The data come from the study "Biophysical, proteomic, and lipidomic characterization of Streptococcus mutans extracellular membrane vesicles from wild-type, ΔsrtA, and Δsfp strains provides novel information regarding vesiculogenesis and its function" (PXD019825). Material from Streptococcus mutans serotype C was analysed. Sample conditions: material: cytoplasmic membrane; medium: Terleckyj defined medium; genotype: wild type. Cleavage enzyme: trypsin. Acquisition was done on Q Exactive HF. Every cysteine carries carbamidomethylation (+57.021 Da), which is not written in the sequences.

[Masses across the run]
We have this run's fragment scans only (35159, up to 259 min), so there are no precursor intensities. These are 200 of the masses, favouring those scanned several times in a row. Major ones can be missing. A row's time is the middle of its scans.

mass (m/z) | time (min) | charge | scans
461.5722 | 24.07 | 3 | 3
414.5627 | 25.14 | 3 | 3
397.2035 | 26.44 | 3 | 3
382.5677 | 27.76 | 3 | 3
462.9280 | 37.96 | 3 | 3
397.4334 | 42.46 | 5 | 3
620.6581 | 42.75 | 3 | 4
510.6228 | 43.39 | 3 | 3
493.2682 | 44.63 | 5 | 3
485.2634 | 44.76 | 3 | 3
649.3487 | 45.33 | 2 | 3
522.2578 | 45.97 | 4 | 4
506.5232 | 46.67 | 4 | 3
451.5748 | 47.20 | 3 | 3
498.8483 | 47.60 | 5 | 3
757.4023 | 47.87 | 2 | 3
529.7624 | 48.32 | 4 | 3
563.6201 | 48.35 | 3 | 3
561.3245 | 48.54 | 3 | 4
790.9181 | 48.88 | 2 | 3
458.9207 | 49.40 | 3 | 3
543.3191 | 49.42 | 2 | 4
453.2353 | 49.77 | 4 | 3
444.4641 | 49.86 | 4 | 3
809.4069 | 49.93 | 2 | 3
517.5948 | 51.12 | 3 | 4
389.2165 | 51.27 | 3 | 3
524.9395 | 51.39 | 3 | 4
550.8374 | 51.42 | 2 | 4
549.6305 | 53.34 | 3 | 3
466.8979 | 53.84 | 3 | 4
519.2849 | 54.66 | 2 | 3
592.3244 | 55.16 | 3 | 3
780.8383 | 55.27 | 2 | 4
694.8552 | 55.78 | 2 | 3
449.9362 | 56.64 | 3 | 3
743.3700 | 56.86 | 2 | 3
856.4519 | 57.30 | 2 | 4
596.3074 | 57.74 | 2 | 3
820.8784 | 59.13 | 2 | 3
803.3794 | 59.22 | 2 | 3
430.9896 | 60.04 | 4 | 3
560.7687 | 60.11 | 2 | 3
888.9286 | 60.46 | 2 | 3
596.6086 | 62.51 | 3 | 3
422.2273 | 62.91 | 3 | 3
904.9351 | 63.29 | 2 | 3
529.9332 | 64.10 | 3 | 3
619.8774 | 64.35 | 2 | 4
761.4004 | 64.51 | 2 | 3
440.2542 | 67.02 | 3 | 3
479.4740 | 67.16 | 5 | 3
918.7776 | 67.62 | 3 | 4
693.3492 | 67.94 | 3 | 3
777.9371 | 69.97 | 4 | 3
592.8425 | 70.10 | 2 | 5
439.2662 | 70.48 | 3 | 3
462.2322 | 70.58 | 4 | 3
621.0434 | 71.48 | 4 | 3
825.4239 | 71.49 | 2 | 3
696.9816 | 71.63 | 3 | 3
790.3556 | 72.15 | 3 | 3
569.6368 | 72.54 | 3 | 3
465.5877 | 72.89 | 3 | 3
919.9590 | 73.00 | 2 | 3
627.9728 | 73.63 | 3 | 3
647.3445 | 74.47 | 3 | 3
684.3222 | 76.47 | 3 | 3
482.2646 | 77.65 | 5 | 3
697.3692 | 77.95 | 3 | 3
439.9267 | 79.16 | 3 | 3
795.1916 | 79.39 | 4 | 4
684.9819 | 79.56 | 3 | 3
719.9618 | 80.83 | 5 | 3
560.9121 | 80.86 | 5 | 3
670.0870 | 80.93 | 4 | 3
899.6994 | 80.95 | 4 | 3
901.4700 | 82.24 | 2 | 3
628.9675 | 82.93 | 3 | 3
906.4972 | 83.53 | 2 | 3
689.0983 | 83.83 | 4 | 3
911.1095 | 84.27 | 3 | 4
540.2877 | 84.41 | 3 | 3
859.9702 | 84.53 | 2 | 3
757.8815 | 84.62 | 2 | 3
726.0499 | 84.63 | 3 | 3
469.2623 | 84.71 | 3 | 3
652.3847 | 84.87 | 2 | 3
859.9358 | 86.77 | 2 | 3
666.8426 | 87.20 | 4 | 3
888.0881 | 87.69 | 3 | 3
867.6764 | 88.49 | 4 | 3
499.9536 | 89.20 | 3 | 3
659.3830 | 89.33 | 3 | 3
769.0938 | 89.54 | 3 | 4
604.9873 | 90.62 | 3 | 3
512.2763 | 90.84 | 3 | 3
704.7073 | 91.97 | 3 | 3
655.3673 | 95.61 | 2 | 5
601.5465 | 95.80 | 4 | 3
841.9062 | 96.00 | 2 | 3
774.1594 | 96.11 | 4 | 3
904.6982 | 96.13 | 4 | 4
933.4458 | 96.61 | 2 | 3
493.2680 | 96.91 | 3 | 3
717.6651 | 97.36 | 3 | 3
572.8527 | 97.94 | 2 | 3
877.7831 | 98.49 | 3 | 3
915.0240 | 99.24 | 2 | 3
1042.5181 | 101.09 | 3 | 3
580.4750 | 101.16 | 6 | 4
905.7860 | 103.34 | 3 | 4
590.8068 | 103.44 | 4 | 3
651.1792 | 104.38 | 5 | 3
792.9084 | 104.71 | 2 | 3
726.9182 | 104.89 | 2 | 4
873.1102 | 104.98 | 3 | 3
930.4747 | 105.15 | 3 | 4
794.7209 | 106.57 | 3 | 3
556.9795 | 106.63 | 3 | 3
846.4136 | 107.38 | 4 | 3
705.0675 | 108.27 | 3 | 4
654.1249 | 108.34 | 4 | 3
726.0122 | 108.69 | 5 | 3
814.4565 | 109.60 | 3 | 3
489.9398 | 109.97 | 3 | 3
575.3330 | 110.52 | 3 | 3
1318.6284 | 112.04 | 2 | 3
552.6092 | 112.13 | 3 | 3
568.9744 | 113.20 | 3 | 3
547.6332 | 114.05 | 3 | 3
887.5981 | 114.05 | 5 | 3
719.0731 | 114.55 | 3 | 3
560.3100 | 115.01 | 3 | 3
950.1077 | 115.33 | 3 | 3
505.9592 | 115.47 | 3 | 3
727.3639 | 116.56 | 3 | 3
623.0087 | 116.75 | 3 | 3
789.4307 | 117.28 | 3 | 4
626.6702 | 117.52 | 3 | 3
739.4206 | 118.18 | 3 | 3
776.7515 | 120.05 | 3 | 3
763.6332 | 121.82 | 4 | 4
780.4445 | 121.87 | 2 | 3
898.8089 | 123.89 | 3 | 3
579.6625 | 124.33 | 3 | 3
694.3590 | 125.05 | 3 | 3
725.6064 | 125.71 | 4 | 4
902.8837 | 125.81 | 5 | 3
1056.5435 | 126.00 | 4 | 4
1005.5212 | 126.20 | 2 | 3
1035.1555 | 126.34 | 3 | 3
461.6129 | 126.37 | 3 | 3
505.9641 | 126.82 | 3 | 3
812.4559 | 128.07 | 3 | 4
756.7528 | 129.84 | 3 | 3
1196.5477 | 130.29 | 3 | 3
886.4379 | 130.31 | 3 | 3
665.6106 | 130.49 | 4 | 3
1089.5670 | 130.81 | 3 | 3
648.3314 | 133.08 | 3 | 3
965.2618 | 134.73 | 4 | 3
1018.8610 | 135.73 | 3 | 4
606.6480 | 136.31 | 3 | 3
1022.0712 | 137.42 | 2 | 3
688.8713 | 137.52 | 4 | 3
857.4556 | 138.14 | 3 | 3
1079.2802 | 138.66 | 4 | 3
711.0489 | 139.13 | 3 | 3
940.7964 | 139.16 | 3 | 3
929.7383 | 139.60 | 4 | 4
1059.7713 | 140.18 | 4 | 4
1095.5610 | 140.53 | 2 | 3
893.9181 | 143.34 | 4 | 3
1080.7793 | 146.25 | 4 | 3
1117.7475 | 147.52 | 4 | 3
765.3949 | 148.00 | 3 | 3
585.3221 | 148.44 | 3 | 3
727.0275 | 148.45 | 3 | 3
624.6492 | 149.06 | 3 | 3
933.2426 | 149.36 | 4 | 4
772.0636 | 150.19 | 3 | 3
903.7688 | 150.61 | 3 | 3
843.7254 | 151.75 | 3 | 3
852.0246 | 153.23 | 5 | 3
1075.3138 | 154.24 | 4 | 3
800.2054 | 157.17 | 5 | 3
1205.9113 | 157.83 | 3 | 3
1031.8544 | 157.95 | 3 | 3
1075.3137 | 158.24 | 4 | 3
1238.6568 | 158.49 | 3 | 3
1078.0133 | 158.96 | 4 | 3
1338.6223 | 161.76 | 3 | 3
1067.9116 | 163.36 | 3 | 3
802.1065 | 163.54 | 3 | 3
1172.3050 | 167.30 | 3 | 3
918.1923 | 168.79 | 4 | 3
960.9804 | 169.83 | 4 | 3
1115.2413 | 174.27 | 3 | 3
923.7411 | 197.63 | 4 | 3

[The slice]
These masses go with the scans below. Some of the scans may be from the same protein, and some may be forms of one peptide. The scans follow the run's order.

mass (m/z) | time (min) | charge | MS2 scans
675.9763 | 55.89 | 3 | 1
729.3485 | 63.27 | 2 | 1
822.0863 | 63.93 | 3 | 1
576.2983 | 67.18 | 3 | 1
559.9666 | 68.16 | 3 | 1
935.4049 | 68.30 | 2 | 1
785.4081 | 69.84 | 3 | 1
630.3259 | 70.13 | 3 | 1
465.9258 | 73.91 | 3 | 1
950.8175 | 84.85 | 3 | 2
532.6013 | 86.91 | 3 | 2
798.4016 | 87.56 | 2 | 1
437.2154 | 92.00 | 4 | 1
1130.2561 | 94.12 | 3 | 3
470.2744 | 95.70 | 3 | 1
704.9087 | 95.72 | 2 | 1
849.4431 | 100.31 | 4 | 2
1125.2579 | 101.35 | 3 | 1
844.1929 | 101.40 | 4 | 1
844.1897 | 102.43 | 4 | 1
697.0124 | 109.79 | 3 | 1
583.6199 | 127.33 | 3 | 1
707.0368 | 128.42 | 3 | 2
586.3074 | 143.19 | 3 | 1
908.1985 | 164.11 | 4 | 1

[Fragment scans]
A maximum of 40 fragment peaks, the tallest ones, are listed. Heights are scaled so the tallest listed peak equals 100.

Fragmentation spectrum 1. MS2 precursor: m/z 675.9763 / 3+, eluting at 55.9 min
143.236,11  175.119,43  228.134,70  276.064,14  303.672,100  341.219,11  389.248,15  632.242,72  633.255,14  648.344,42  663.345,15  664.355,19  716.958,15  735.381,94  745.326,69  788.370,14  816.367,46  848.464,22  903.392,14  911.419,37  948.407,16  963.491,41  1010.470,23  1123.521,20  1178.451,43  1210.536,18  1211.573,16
Sequence: RCADELASCDLSMQTIR
Conf.: 99%
Protein: GTP pyrophosphokinase family protein (IGS65_003565, A0AAX1K446)
Fragment assignments: {"175.119": "y1+ +R", "389.248": "y3+ +TI", "648.344": "y5+ +MQ", "735.381": "y6+ +S", "848.464": "y7+ +L", "963.491": "y8+ +D", "1123.521": "y9+ +C", "1210.536": "y10+ +S", "632.242": "b5+", "745.326": "b6+ +L", "816.367": "b7+ +A", "903.392": "b8+ +S", "1178.451": "b10+ +CD", "788.370": "a7+", "276.064": "int(CD)"}

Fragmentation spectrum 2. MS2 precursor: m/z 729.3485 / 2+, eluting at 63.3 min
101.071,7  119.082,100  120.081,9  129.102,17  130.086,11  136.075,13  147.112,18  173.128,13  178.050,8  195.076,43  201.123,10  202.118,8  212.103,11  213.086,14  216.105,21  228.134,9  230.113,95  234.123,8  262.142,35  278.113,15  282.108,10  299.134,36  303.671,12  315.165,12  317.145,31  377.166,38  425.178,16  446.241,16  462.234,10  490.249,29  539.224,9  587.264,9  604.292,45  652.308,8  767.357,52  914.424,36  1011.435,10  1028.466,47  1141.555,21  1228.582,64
Sequence: TQSLNFYNIDDK
Conf.: 99%
Protein: Probable GTP-binding protein EngB (engB, Q8DUH9)
Fragment assignments: {"147.112": "y1+ +K", "262.142": "y2+ +D", "377.166": "y3+ +D", "490.249": "y4+ +I", "604.292": "y5+ +N", "767.357": "y6+ +Y", "914.424": "y7+ +F", "1028.466": "y8+ +N", "1141.555": "y9+ +L", "1228.582": "y10+ +S", "230.113": "b2+ +TQ", "317.145": "b3+ +S", "129.102": "y1-H2O+", "130.086": "y1-NH3+", "587.264": "y5-NH3+", "1011.435": "y8-NH3+", "212.103": "b2-H2O+", "213.086": "b2-NH3+", "299.134": "b3-H2O+", "202.118": "a2+", "173.128": "int(SL-CO)", "201.123": "int(SL)", "228.134": "int(LN)", "278.113": "int(YN)", "315.165": "int(SLN)", "425.178": "int(NFY)", "462.234": "int(SLNF)", "539.224": "int(NFYN)", "101.071": "immonium Q", "120.081": "immonium F", "136.075": "immonium Y"}

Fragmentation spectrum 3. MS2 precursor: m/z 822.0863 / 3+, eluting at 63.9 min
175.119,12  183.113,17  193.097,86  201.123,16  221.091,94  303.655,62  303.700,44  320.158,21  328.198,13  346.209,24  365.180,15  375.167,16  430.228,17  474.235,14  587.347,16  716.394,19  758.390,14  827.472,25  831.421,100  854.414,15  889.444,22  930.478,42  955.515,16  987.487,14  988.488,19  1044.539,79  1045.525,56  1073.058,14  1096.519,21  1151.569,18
Sequence: GYVTALSQEKDNINVDEQLQAK via the M+1 peak
Conf.: 80%
Protein: DUF1003 domain-containing protein (IGS65_001795, A0AAX1K3G9), if the peptide is right
Fragment assignments: {"346.209": "y3+ +QAK", "587.347": "y5+ +QL", "716.394": "y6+ +E", "831.421": "y7+ +D", "930.478": "y8+ +V", "1044.539": "y9+ +N", "221.091": "b2+ +GY", "320.158": "b3+ +V", "201.123": "y2-NH3+", "328.198": "y3-H2O+", "474.235": "b5-H2O+", "758.390": "b14-H2O++", "193.097": "a2+"}

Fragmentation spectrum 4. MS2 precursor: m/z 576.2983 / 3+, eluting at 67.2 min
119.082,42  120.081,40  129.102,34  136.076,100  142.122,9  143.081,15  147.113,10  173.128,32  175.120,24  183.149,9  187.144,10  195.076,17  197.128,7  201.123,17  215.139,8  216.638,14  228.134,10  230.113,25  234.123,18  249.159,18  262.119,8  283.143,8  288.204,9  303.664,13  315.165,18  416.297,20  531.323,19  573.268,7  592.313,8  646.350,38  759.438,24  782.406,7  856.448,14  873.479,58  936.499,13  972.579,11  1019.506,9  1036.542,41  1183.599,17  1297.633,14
Compared with scan 2, the neutral mass is about 269.19 Da heavier. Recurring here: that scan's b2+. Shifted by that mass: scan 2's y1+ to 416.297 (y3+ here), y2+ to 531.323 (y4+ here), y3+ to 646.350 (y5+ here), y4+ to 759.438 (y6+ here), y5+ to 873.479 (y7+ here).
Sequence: TQSLNFYNIDDKLR
Conf.: 99%
Protein: Probable GTP-binding protein EngB (engB, Q8DUH9)
Fragment assignments: {"175.120": "y1+ +R", "288.204": "y2+ +L", "416.297": "y3+ +K", "531.323": "y4+ +D", "646.350": "y5+ +D", "759.438": "y6+ +I", "873.479": "y7+ +N", "1036.542": "y8+ +Y", "1183.599": "y9+ +F", "592.313": "y9++", "1297.633": "y10+ +N", "230.113": "b2+ +TQ", "315.165": "y5-NH3++", "856.448": "y7-NH3+", "1019.506": "y8-NH3+", "173.128": "int(SL-CO)", "201.123": "int(SL)", "228.134": "int(LN)", "234.123": "int(NF-CO)", "262.119": "int(NF)", "120.081": "immonium F", "136.076": "immonium Y"}

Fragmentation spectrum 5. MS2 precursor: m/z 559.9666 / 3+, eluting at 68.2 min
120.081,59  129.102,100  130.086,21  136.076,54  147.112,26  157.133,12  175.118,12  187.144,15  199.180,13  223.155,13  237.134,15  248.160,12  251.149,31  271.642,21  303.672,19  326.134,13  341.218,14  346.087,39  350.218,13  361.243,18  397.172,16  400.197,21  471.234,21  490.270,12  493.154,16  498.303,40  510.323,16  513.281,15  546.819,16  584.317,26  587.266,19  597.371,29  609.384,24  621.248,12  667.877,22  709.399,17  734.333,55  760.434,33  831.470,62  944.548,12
Sequence: LKDDDFIAYVHLTK
Conf.: 99%
Protein: DUF1003 domain-containing protein (IGS65_001795, A0AAX1K3G9)
Fragment assignments: {"147.112": "y1+ +K", "248.160": "y2+ +T", "361.243": "y3+ +L", "498.303": "y4+ +H", "597.371": "y5+ +V", "760.434": "y6+ +Y", "831.470": "y7+ +A", "944.548": "y8+ +I", "587.266": "b5+", "734.333": "b6+ +F", "129.102": "y1-H2O+", "130.086": "y1-NH3+", "223.155": "int(HL-CO)", "237.134": "int(VH)", "251.149": "int(HL)", "346.087": "int(DDD)", "350.218": "int(VHL)", "400.197": "int(YVH)", "471.234": "int(AYVH)", "493.154": "int(DDDF)", "513.281": "int(YVHL)", "120.081": "immonium F", "136.076": "immonium Y"}

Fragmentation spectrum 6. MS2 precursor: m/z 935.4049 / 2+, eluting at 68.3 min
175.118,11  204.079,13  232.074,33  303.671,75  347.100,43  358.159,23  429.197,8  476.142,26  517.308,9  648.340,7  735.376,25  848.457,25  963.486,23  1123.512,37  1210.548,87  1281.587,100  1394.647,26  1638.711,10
Relative to scan 1, the neutral mass is about 156.11 Da lighter. The peaks in common include that scan's y1+, y5+, y6+, y7+, y8+, y9+ and y10+. Moved by the same mass: scan 1's b5+ to 476.142 (b4+ here).
Sequence: CADELASCDLSMQTIR
Conf.: 90%
Protein: GTP pyrophosphokinase family protein (IGS65_003565, A0AAX1K446)
Fragment assignments: {"175.118": "y1+ +R", "517.308": "y4+ +QTI", "648.340": "y5+ +M", "735.376": "y6+ +S", "848.457": "y7+ +L", "963.486": "y8+ +D", "1123.512": "y9+ +C", "1210.548": "y10+ +S", "1281.587": "y11+ +A", "232.074": "b2+ +CA", "347.100": "b3+ +D", "476.142": "b4+ +E", "204.079": "a2+", "358.159": "int(DEL)", "429.197": "int(ADEL)"}

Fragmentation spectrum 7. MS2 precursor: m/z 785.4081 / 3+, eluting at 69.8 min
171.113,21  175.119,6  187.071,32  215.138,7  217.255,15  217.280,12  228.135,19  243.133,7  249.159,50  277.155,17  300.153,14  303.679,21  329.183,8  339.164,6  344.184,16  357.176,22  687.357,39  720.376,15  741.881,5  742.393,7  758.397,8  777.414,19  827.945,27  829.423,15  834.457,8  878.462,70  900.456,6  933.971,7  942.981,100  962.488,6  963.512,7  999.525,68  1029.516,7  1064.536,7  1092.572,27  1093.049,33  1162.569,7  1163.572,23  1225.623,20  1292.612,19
Sequence: GLGEIETTATRPVEAAAPGVMQR
Conf.: 99%
Protein: ATP synthase subunit alpha (atpA, P95787)
Fragment assignments: {"175.119": "y1+ +R", "687.357": "y6+", "344.184": "y6++", "758.397": "y7+ +A", "1029.516": "y10+ +EAA", "1225.623": "y12+ +PV", "777.414": "y15++ +ATR", "827.945": "y16++ +T", "878.462": "y17++ +T", "942.981": "y18++ +E", "999.525": "y19++ +I", "171.113": "b2+ +GL", "228.135": "b3+ +G", "357.176": "b4+ +E", "933.971": "y18-H2O++", "339.164": "b4-H2O+", "329.183": "a4+", "187.071": "int(GE)", "215.138": "int(EI-CO)", "243.133": "int(EI)", "300.153": "int(LGE)"}

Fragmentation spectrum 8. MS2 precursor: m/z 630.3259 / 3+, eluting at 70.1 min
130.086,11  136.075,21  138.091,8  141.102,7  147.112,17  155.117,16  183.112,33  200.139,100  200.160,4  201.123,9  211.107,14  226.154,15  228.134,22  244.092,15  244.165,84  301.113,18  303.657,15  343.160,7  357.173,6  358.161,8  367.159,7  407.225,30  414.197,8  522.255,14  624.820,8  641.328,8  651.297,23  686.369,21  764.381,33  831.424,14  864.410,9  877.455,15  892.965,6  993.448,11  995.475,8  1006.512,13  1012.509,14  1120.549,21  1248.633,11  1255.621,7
Sequence: NLDQGIKNELLEDYPK
Conf.: 99%
Protein: DUF1003 domain-containing protein (IGS65_001795, A0AAX1K3G9)
Fragment assignments: {"147.112": "y1+ +K", "244.165": "y2+ +P", "407.225": "y3+ +Y", "522.255": "y4+ +D", "651.297": "y5+ +E", "764.381": "y6+ +L", "877.455": "y7+ +L", "1006.512": "y8+ +E", "1120.549": "y9+ +N", "1248.633": "y10+ +K", "624.820": "y10++", "831.424": "y14++", "228.134": "b2+ +NL", "343.160": "b3+ +D", "641.328": "b6+ +QGI", "1012.509": "b9+ +KNE", "130.086": "y1-NH3+", "226.154": "y2-H2O+", "211.107": "b2-NH3+", "995.475": "b9-NH3+", "200.139": "a2+", "244.092": "int(DQ)", "301.113": "int(DQG)", "358.161": "int(LED)", "414.197": "int(LDQG)", "136.075": "immonium Y"}

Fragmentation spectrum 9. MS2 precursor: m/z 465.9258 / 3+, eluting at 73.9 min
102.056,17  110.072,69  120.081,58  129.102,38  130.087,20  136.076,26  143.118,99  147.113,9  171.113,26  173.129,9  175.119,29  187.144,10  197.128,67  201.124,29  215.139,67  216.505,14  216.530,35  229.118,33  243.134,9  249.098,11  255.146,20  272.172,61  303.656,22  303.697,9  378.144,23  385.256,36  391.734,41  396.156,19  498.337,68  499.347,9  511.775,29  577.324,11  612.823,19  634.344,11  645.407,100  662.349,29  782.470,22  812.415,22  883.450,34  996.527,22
Sequence: ELLEEHFLIPR
Conf.: 99%
Protein: Pseudouridine synthase (IGS65_008875, A0AAX1K1Z7)
Fragment assignments: {"175.119": "y1+ +R", "272.172": "y2+ +P", "385.256": "y3+ +I", "498.337": "y4+ +L", "645.407": "y5+ +F", "782.470": "y6+ +H", "391.734": "y6++", "577.324": "y9++ +LEE", "243.134": "b2+ +EL", "255.146": "y2-NH3+", "511.775": "y8-H2O++", "102.056": "a1+", "215.139": "a2+", "110.072": "immonium H", "120.081": "immonium F"}

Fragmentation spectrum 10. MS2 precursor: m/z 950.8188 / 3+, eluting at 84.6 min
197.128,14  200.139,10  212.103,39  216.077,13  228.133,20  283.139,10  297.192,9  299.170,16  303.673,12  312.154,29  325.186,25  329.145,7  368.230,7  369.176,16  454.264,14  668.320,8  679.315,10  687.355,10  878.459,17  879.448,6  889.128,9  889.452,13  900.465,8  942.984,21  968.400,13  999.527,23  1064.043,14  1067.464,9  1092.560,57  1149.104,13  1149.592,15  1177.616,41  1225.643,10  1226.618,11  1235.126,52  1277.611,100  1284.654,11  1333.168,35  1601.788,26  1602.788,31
Compared with scan 7, this peptide measures about 496.23 Da heavier. Shared peaks include scan 7's y6+, y12+, y17++, y18++ and y19++.
Sequence: GQPVDGLGEIETTATRPVEAAAPGVMQR
Conf.: 90%
Protein: ATP synthase subunit alpha (atpA, P95787)
Fragment assignments: {"687.355": "y6+", "900.465": "y9+ +AAA", "1225.643": "y12+ +PVE", "878.459": "y17++", "942.984": "y18++ +E", "999.527": "y19++ +I", "1064.043": "y20++ +E", "1092.560": "y21++ +G", "1149.104": "y22++ +L", "1177.616": "y23++ +G", "1235.126": "y24++ +D", "1284.654": "y25++ +V", "1333.168": "y26++ +P", "889.128": "y26+++", "283.139": "b3+ +GQP", "1226.618": "y24-NH3++", "197.128": "int(PV)", "228.133": "int(GLG)", "312.154": "int(PVD)", "325.186": "int(QPV)", "369.176": "int(PVDG)"}

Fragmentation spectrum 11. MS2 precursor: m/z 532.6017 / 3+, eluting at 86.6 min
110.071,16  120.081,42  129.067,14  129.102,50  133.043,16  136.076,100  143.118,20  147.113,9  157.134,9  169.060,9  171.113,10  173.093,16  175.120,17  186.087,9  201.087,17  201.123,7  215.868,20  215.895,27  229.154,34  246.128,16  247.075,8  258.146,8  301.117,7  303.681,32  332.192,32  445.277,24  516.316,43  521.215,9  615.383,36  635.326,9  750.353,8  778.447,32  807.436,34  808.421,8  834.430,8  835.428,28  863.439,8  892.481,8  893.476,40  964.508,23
Sequence: GQDMICIYVAIGQK
Conf.: 99%
Protein: ATP synthase subunit alpha (atpA, P95787)
Fragment assignments: {"147.113": "y1+ +K", "332.192": "y3+ +GQ", "445.277": "y4+ +I", "516.316": "y5+ +A", "615.383": "y6+ +V", "778.447": "y7+ +Y", "186.087": "b2+ +GQ", "301.117": "b3+ +D", "129.102": "y1-H2O+", "258.146": "y2-NH3+", "169.060": "b2-NH3+", "133.043": "immonium C(cam)", "136.076": "immonium Y"}

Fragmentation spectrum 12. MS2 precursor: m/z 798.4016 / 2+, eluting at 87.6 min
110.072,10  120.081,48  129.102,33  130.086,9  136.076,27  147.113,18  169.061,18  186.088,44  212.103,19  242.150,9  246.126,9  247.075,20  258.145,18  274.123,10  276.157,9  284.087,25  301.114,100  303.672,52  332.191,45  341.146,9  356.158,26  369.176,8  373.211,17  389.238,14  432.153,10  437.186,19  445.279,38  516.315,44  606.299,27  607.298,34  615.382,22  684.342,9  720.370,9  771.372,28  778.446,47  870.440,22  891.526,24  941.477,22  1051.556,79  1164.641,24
Same neutral mass as scan 11, in a different charge state. Recurring here: scan 11's b2+, b3+, y1+, y3+, y4+, y5+, y6+ and y7+.
Sequence: GQDMICIYVAIGQK
Conf.: 99%
Protein: ATP synthase subunit alpha (atpA, P95787)
Fragment assignments: {"147.113": "y1+ +K", "332.191": "y3+ +GQ", "445.279": "y4+ +I", "516.315": "y5+ +A", "615.382": "y6+ +V", "778.446": "y7+ +Y", "891.526": "y8+ +I", "1051.556": "y9+ +C", "1164.641": "y10+ +I", "186.088": "b2+ +GQ", "301.114": "b3+ +D", "432.153": "b4+ +M", "129.102": "y1-H2O+", "130.086": "y1-NH3+", "258.145": "y2-NH3+", "169.061": "b2-NH3+", "284.087": "b3-NH3+", "242.150": "int(AIG)", "246.126": "int(IC-CO)", "247.075": "int(DM)", "274.123": "int(IC)", "437.186": "int(CIY)", "136.076": "immonium Y"}
Likely co-fragmented peptide: HGQSITFVAPNEM[Oxidation]GYLQIIEK (3+, m/z 797.74): y2+ 276.157, y3+ 389.238, b7+ 771.372, b8+ 870.440, b9+ 941.477

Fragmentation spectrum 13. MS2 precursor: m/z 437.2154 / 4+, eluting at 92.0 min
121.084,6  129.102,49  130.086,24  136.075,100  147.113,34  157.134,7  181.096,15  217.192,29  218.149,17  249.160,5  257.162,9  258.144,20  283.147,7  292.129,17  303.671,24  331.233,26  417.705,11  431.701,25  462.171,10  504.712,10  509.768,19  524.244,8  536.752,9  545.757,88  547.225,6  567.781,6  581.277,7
Sequence: unknown

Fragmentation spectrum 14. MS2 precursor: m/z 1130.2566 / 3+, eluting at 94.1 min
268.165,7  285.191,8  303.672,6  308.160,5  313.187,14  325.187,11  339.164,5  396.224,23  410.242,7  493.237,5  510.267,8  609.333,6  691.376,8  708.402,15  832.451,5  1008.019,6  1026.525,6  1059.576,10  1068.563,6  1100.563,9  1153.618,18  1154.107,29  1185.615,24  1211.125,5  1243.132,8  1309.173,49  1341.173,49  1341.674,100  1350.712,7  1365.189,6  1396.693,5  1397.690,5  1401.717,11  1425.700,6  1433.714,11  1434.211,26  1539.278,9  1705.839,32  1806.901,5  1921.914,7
Sequence: VVNPLGQPVDGLGEIETTATRPVEAAAPGVM[Oxidation]QR
Conf.: 60%
Protein: ATP synthase subunit alpha (atpA, P95787), if the peptide is right
Fragment assignments: {"1100.563": "y21++", "1185.615": "y23++ +GL", "1243.132": "y24++ +D", "1341.173": "y26++ +PV", "1433.714": "y28++ +GQ", "313.187": "b3+ +VVN", "410.242": "b4+ +P", "708.402": "b7+ +LGQ", "1068.563": "y21-CH4SO++", "1153.618": "y23-CH4SO++", "1211.125": "y24-CH4SO++", "1396.693": "y27-NH3++", "1401.717": "y28-CH4SO++", "691.376": "b7-NH3+", "285.191": "a3+", "268.165": "int(PLG)", "325.187": "int(NPL)", "396.224": "int(PLGQ)", "1341.674": "y26++ M+1", "1434.211": "y28++ M+1"}

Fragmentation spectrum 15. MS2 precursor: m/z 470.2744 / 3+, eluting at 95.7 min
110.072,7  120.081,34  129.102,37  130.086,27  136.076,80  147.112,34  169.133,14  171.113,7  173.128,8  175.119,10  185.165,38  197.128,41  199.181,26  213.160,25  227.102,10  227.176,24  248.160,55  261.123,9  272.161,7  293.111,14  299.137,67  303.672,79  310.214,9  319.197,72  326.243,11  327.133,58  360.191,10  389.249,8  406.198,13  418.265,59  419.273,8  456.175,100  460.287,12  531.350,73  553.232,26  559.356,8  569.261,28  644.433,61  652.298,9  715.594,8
Sequence: YYEIPVILVATK
Conf.: 99%
Protein: Probable GTP-binding protein EngB (engB, Q8DUH9)
Fragment assignments: {"147.112": "y1+ +K", "248.160": "y2+ +T", "319.197": "y3+ +A", "418.265": "y4+ +V", "531.350": "y5+ +L", "644.433": "y6+ +I", "327.133": "b2+ +YY", "456.175": "b3+ +E", "569.261": "b4+ +I", "129.102": "y1-H2O+", "130.086": "y1-NH3+", "299.137": "a2+", "169.133": "int(PV-CO)", "171.113": "int(VA)", "185.165": "int(VI-CO)", "197.128": "int(PV)", "199.181": "int(IL-CO)", "213.160": "int(VI)", "227.176": "int(IL)", "272.161": "int(VAT)", "293.111": "int(YE)", "310.214": "int(IPV)", "326.243": "int(VIL)", "406.198": "int(YEI)", "136.076": "immonium Y"}

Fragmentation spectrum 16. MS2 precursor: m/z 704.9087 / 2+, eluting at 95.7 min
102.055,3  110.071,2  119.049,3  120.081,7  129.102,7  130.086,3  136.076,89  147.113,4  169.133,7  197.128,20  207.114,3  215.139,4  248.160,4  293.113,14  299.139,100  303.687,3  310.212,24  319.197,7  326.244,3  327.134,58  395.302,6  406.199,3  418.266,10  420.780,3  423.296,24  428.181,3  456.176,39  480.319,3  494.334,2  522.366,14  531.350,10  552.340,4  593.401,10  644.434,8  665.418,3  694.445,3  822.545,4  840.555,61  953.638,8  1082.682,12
Same neutral mass as scan 15, at another charge and at about the same time. Shared peaks include scan 15's b2+, b3+, y1+, y2+, y3+, y4+, y5+ and y6+.
Sequence: YYEIPVILVATK
Conf.: 99%
Protein: Probable GTP-binding protein EngB (engB, Q8DUH9)
Fragment assignments: {"147.113": "y1+ +K", "248.160": "y2+ +T", "319.197": "y3+ +A", "418.266": "y4+ +V", "531.350": "y5+ +L", "644.434": "y6+ +I", "840.555": "y8+ +PV", "420.780": "y8++", "953.638": "y9+ +I", "1082.682": "y10+ +E", "327.134": "b2+ +YY", "456.176": "b3+ +E", "129.102": "y1-H2O+", "130.086": "y1-NH3+", "822.545": "y8-H2O+", "299.139": "a2+", "428.181": "a3+", "169.133": "int(PV-CO)", "197.128": "int(PV)", "293.113": "int(YE)", "310.212": "int(IPV)", "326.244": "int(VIL)", "406.199": "int(YEI)", "423.296": "int(IPVI)", "522.366": "int(PVILV)", "593.401": "int(PVILVA)", "102.055": "immonium E", "136.076": "immonium Y"}

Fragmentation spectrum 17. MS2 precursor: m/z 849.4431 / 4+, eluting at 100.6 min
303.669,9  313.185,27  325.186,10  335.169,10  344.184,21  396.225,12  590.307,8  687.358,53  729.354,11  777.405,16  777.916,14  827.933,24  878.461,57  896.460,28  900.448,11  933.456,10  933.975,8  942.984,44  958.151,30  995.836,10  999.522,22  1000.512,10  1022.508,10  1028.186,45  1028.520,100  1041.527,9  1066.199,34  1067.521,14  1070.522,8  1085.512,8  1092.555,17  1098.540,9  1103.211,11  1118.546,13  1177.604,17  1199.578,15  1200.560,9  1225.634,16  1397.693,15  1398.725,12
Against scan 10, this peptide measures about 544.31 Da heavier. The peaks in common include scan 10's y6+, y12+, y17++, y18++, y19++, y21++ and y23++.
Sequence: VVNPLGQPVDGLGEIETTATRPVEAAAPGVMQR plus a sodium ion in place of a proton (+21.982 Da), site not determined
Conf.: 90%
Protein: ATP synthase subunit alpha (atpA, P95787)
Fragment assignments: {"590.307": "y5+", "687.358": "y6+ +P", "344.184": "y6++", "1225.634": "y12+", "777.405": "y15++ +ATR", "827.933": "y16++ +T", "878.461": "y17++ +T", "942.984": "y18++ +E", "999.522": "y19++ +I", "1092.555": "y21++ +GE", "1177.604": "y23++ +GL", "896.460": "y26+++ +PVD[Cation:Na]", "958.151": "y28+++ +GQ", "995.836": "y29+++ +L", "1028.186": "y30+++ +P", "1066.199": "y31+++ +N", "313.185": "b3+ +VVN", "1041.527": "b10+", "1098.540": "b11+ +G", "1397.693": "b14+ +LGE", "933.975": "y18-H2O++", "325.186": "int(NPL)", "396.225": "int(PLGQ)", "1028.520": "y30+++ M+1"}

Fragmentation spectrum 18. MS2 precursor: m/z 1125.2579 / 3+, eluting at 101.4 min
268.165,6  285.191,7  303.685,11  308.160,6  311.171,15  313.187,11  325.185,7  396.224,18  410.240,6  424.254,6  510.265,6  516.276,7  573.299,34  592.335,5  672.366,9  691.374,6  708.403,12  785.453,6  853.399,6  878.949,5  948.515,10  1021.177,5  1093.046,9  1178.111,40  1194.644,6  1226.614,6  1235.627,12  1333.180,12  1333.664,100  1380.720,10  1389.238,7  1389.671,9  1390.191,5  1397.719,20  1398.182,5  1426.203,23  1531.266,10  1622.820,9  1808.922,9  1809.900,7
Sequence: VVNPLGQPVDGLGEIETTATRPVEAAAPGVMQ[Deamidated]R
Conf.: 40%
Protein: ATP synthase subunit alpha (atpA, P95787), if the peptide is right
Fragment assignments: {"1226.614": "y12+", "878.949": "y17++", "1093.046": "y21++", "1178.111": "y23++ +GL", "1235.627": "y24++ +D", "1333.664": "y26++ +PV", "1397.719": "y27++ +Q", "1426.203": "y28++ +G", "1531.266": "y30++ +PL", "313.187": "b3+ +VVN", "410.240": "b4+ +P", "708.403": "b7+ +LGQ", "691.374": "b7-NH3+", "285.191": "a3+", "268.165": "int(PLG)", "311.171": "int(VNP)", "325.185": "int(NPL)", "396.224": "int(PLGQ)", "424.254": "int(VNPL)"}

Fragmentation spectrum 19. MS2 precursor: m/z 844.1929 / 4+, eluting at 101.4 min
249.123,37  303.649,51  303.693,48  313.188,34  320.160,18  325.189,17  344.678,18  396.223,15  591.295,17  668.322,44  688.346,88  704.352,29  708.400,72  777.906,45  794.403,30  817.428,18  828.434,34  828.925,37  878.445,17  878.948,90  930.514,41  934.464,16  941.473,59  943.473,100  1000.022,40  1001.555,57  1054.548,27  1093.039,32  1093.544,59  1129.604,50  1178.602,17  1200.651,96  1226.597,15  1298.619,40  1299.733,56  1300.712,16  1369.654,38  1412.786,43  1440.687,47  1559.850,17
Sequence: VVNPLGQPVDGLGEIETTATRPVEAAAPGVMQ[Deamidated]R
Conf.: 85%
Protein: ATP synthase subunit alpha (atpA, P95787)
Fragment assignments: {"591.295": "y5+", "688.346": "y6+ +P", "344.678": "y6++", "1226.597": "y12+", "777.906": "y15++ +ATR", "828.434": "y16++ +T", "878.948": "y17++ +T", "943.473": "y18++ +E", "1000.022": "y19++ +I", "1093.039": "y21++ +GE", "313.188": "b3+ +VVN", "708.400": "b7+", "934.464": "y18-H2O++", "1001.555": "b10-H2O+", "325.189": "int(NPL)", "396.223": "int(PLGQ)", "1093.544": "y21++ M+1"}

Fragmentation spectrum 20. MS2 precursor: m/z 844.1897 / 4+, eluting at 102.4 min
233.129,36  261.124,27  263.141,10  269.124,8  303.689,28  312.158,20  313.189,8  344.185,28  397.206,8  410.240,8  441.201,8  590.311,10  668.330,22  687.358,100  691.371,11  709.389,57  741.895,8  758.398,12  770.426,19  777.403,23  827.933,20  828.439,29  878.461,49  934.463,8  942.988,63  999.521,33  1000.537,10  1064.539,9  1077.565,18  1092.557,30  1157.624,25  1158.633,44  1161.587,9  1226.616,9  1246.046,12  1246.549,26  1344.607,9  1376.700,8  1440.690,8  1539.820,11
Against scan 17, the neutral mass is about 21.01 Da lighter. The peaks in common include that scan's y6+, y6++, y15++, y16++, y17++, y18++, y19++ and y21++. Moved by the same mass: that scan's b14+ to 1376.700.
Sequence: VVNPLGQ[Deamidated]PVDGLGEIETTATRPVEAAAPGVMQR
Conf.: 80%
Protein: ATP synthase subunit alpha (atpA, P95787), if the peptide is right
Fragment assignments: {"590.311": "y5+", "687.358": "y6+ +P", "344.185": "y6++", "758.398": "y7+ +A", "691.371": "y13++", "741.895": "y14++ +T", "777.403": "y15++ +A", "827.933": "y16++ +T", "878.461": "y17++ +T", "942.988": "y18++ +E", "999.521": "y19++ +I", "1092.557": "y21++ +GE", "313.189": "b3+ +VVN", "410.240": "b4+ +P", "709.389": "b7+ +LGQ[Deamidated]", "1077.565": "b11+", "1376.700": "b14+ +LGE", "934.463": "y18-NH3++", "1226.616": "y24-NH3++", "312.158": "int(PVD)", "397.206": "int(PLGQ[Deamidated])", "441.201": "int(Q[Deamidated]PVD)", "828.439": "y16++ M+1"}

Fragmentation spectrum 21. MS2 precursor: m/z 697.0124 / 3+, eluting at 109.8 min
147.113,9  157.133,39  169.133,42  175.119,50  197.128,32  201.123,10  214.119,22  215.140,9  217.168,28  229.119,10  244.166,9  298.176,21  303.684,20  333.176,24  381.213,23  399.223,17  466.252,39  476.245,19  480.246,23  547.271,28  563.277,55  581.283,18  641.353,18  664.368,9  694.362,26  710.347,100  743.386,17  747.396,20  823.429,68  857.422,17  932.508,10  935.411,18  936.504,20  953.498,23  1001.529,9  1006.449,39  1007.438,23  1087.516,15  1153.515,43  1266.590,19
Sequence: KLDFDSNDAFIIFSSVDR
Conf.: 90%
Protein: Probable GTP-binding protein EngB (engB, Q8DUH9)
Fragment assignments: {"175.119": "y1+ +R", "476.245": "y4+ +SVD", "563.277": "y5+ +S", "710.347": "y6+ +F", "823.429": "y7+ +I", "936.504": "y8+ +I", "935.411": "b8+", "1006.449": "b9+ +A", "1153.515": "b10+ +F", "1266.590": "b11+ +I", "201.123": "int(LD-CO)", "229.119": "int(LD)"}

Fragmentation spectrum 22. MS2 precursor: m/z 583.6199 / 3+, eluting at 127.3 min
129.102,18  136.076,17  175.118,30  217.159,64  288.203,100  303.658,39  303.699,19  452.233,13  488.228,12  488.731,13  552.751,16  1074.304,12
Sequence: unidentified

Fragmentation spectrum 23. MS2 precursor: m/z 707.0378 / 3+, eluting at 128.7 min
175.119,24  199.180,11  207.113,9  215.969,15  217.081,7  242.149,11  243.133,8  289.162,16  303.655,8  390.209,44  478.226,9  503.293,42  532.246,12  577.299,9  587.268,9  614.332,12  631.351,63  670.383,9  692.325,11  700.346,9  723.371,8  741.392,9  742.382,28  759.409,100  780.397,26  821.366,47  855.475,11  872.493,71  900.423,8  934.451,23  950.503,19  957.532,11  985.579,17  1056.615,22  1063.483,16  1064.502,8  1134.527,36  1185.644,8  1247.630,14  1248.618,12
Sequence: SFKDVDEIEALLQQITNR
Conf.: 99%
Protein: Transcriptional repressor NrdR (nrdR, Q8DS88)
Fragment assignments: {"175.119": "y1+ +R", "289.162": "y2+ +N", "390.209": "y3+ +T", "503.293": "y4+ +I", "631.351": "y5+ +Q", "759.409": "y6+ +Q", "872.493": "y7+ +L", "985.579": "y8+ +L", "1056.615": "y9+ +A", "478.226": "b4+", "577.299": "b5+ +V", "692.325": "b6+ +D", "821.366": "b7+ +E", "934.451": "b8+ +I", "532.246": "b9++ +E", "1134.527": "b10+ +A", "741.392": "y6-H2O+", "742.382": "y6-NH3+", "855.475": "y7-NH3+", "207.113": "a2+", "242.149": "int(LQ)", "243.133": "int(EI)"}

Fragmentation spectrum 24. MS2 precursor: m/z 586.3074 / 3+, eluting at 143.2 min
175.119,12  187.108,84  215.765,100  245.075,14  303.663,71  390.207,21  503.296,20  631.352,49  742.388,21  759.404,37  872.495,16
Against scan 23, the neutral mass is about 362.19 Da lighter. The peaks in common include scan 23's y1+, y3+, y4+, y5+, y6+ and y7+.
Sequence: DVDEIEALLQQITNR
Conf.: 90%
Protein: Transcriptional repressor NrdR (nrdR, Q8DS88)
Fragment assignments: {"175.119": "y1+ +R", "390.207": "y3+ +TN", "503.296": "y4+ +I", "631.352": "y5+ +Q", "759.404": "y6+ +Q", "872.495": "y7+ +L", "742.388": "y6-NH3+", "187.108": "a2+", "245.075": "int(DE)"}

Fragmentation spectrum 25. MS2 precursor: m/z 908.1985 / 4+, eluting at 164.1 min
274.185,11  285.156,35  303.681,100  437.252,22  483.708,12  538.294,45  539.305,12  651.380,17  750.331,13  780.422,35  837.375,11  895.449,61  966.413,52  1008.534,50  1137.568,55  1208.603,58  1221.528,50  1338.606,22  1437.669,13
Sequence: IRSDYDSEVSSVVIGNLVMDELAELDEITYVR
Conf.: 90%
Protein: Transcriptional repressor NrdR (nrdR, Q8DS88)
Fragment assignments: {"274.185": "y2+ +VR", "437.252": "y3+ +Y", "538.294": "y4+ +T", "651.380": "y5+ +I", "780.422": "y6+ +E", "895.449": "y7+ +D", "1008.534": "y8+ +L", "1137.568": "y9+ +E", "1208.603": "y10+ +A", "750.331": "b6+", "837.375": "b7+ +S", "966.413": "b8+ +E", "483.708": "b8++", "1338.606": "b12+", "1437.669": "b13+ +V", "1221.528": "b11-H2O+", "285.156": "int(IGN)"}

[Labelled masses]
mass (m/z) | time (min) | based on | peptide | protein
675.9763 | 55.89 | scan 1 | RCADELASCDLSMQTIR | GTP pyrophosphokinase family protein (A0AAX1K446)
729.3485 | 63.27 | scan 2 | TQSLNFYNIDDK | engB
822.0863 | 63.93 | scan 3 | GYVTALSQEKDNINVDEQLQAK via the M+1 peak (uncertain) | DUF1003 domain-containing protein (A0AAX1K3G9), if the peptide is right
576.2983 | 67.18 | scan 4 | TQSLNFYNIDDKLR | engB
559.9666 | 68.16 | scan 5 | LKDDDFIAYVHLTK | DUF1003 domain-containing protein (A0AAX1K3G9)
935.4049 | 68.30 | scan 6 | CADELASCDLSMQTIR | GTP pyrophosphokinase family protein (A0AAX1K446)
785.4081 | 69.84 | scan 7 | GLGEIETTATRPVEAAAPGVMQR | atpA
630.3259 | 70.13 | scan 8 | NLDQGIKNELLEDYPK | DUF1003 domain-containing protein (A0AAX1K3G9)
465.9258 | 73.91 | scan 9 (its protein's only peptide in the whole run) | ELLEEHFLIPR | Pseudouridine synthase (A0AAX1K1Z7) (rests on one peptide)
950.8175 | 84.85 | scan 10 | GQPVDGLGEIETTATRPVEAAAPGVMQR | atpA
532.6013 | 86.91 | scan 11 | GQDMICIYVAIGQK | atpA
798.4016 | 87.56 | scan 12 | GQDMICIYVAIGQK | atpA
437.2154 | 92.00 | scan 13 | not assigned | -
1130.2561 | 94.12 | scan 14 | VVNPLGQPVDGLGEIETTATRPVEAAAPGVM[Oxidation]QR (uncertain) | atpA, if the peptide is right
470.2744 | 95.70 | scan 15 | YYEIPVILVATK | engB
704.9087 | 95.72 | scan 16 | YYEIPVILVATK | engB
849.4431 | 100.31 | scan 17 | VVNPLGQPVDGLGEIETTATRPVEAAAPGVMQR with a sodium ion in place of a proton (+21.982 Da) (unlocalised) | atpA
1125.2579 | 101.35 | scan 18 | VVNPLGQPVDGLGEIETTATRPVEAAAPGVMQ[Deamidated]R (only a guess) | atpA, if the peptide is right
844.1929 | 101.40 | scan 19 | VVNPLGQPVDGLGEIETTATRPVEAAAPGVMQ[Deamidated]R | atpA
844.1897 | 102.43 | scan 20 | VVNPLGQ[Deamidated]PVDGLGEIETTATRPVEAAAPGVMQR (uncertain) | atpA, if the peptide is right
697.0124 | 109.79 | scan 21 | KLDFDSNDAFIIFSSVDR | engB
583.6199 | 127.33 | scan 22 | not assigned | -
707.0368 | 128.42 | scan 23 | SFKDVDEIEALLQQITNR | nrdR
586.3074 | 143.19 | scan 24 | DVDEIEALLQQITNR | nrdR
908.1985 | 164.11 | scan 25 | IRSDYDSEVSSVVIGNLVMDELAELDEITYVR | nrdR

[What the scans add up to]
- Scans 1 and 6: 2 peptides of GTP pyrophosphokinase family protein (IGS65_003565, A0AAX1K446). These scans cover residues 183-199 of its 207 residues.
- Scans 2, 4, 15, 16 and 21: 4 peptides of Probable GTP-binding protein EngB (engB, Q8DUH9). These scans cover residues 63-76, 136-147 and 166-183 of its 197 residues.
- Scans 5 and 8: 2 peptides of DUF1003 domain-containing protein (IGS65_001795, A0AAX1K3G9). These scans cover residues 30-59 of its 252 residues. Scan 3 may belong here too.
- Scans 7, 10, 11, 12, 17 and 19: 4 peptides of ATP synthase subunit alpha (atpA, P95787). These scans cover residues 107-139 and 188-201 of its 501 residues. Scans 14, 18 and 20 may belong here too.
- Scans 23, 24 and 25: 3 peptides of Transcriptional repressor NrdR (nrdR, Q8DS88). These scans cover residues 95-126 and 133-150 of its 163 residues.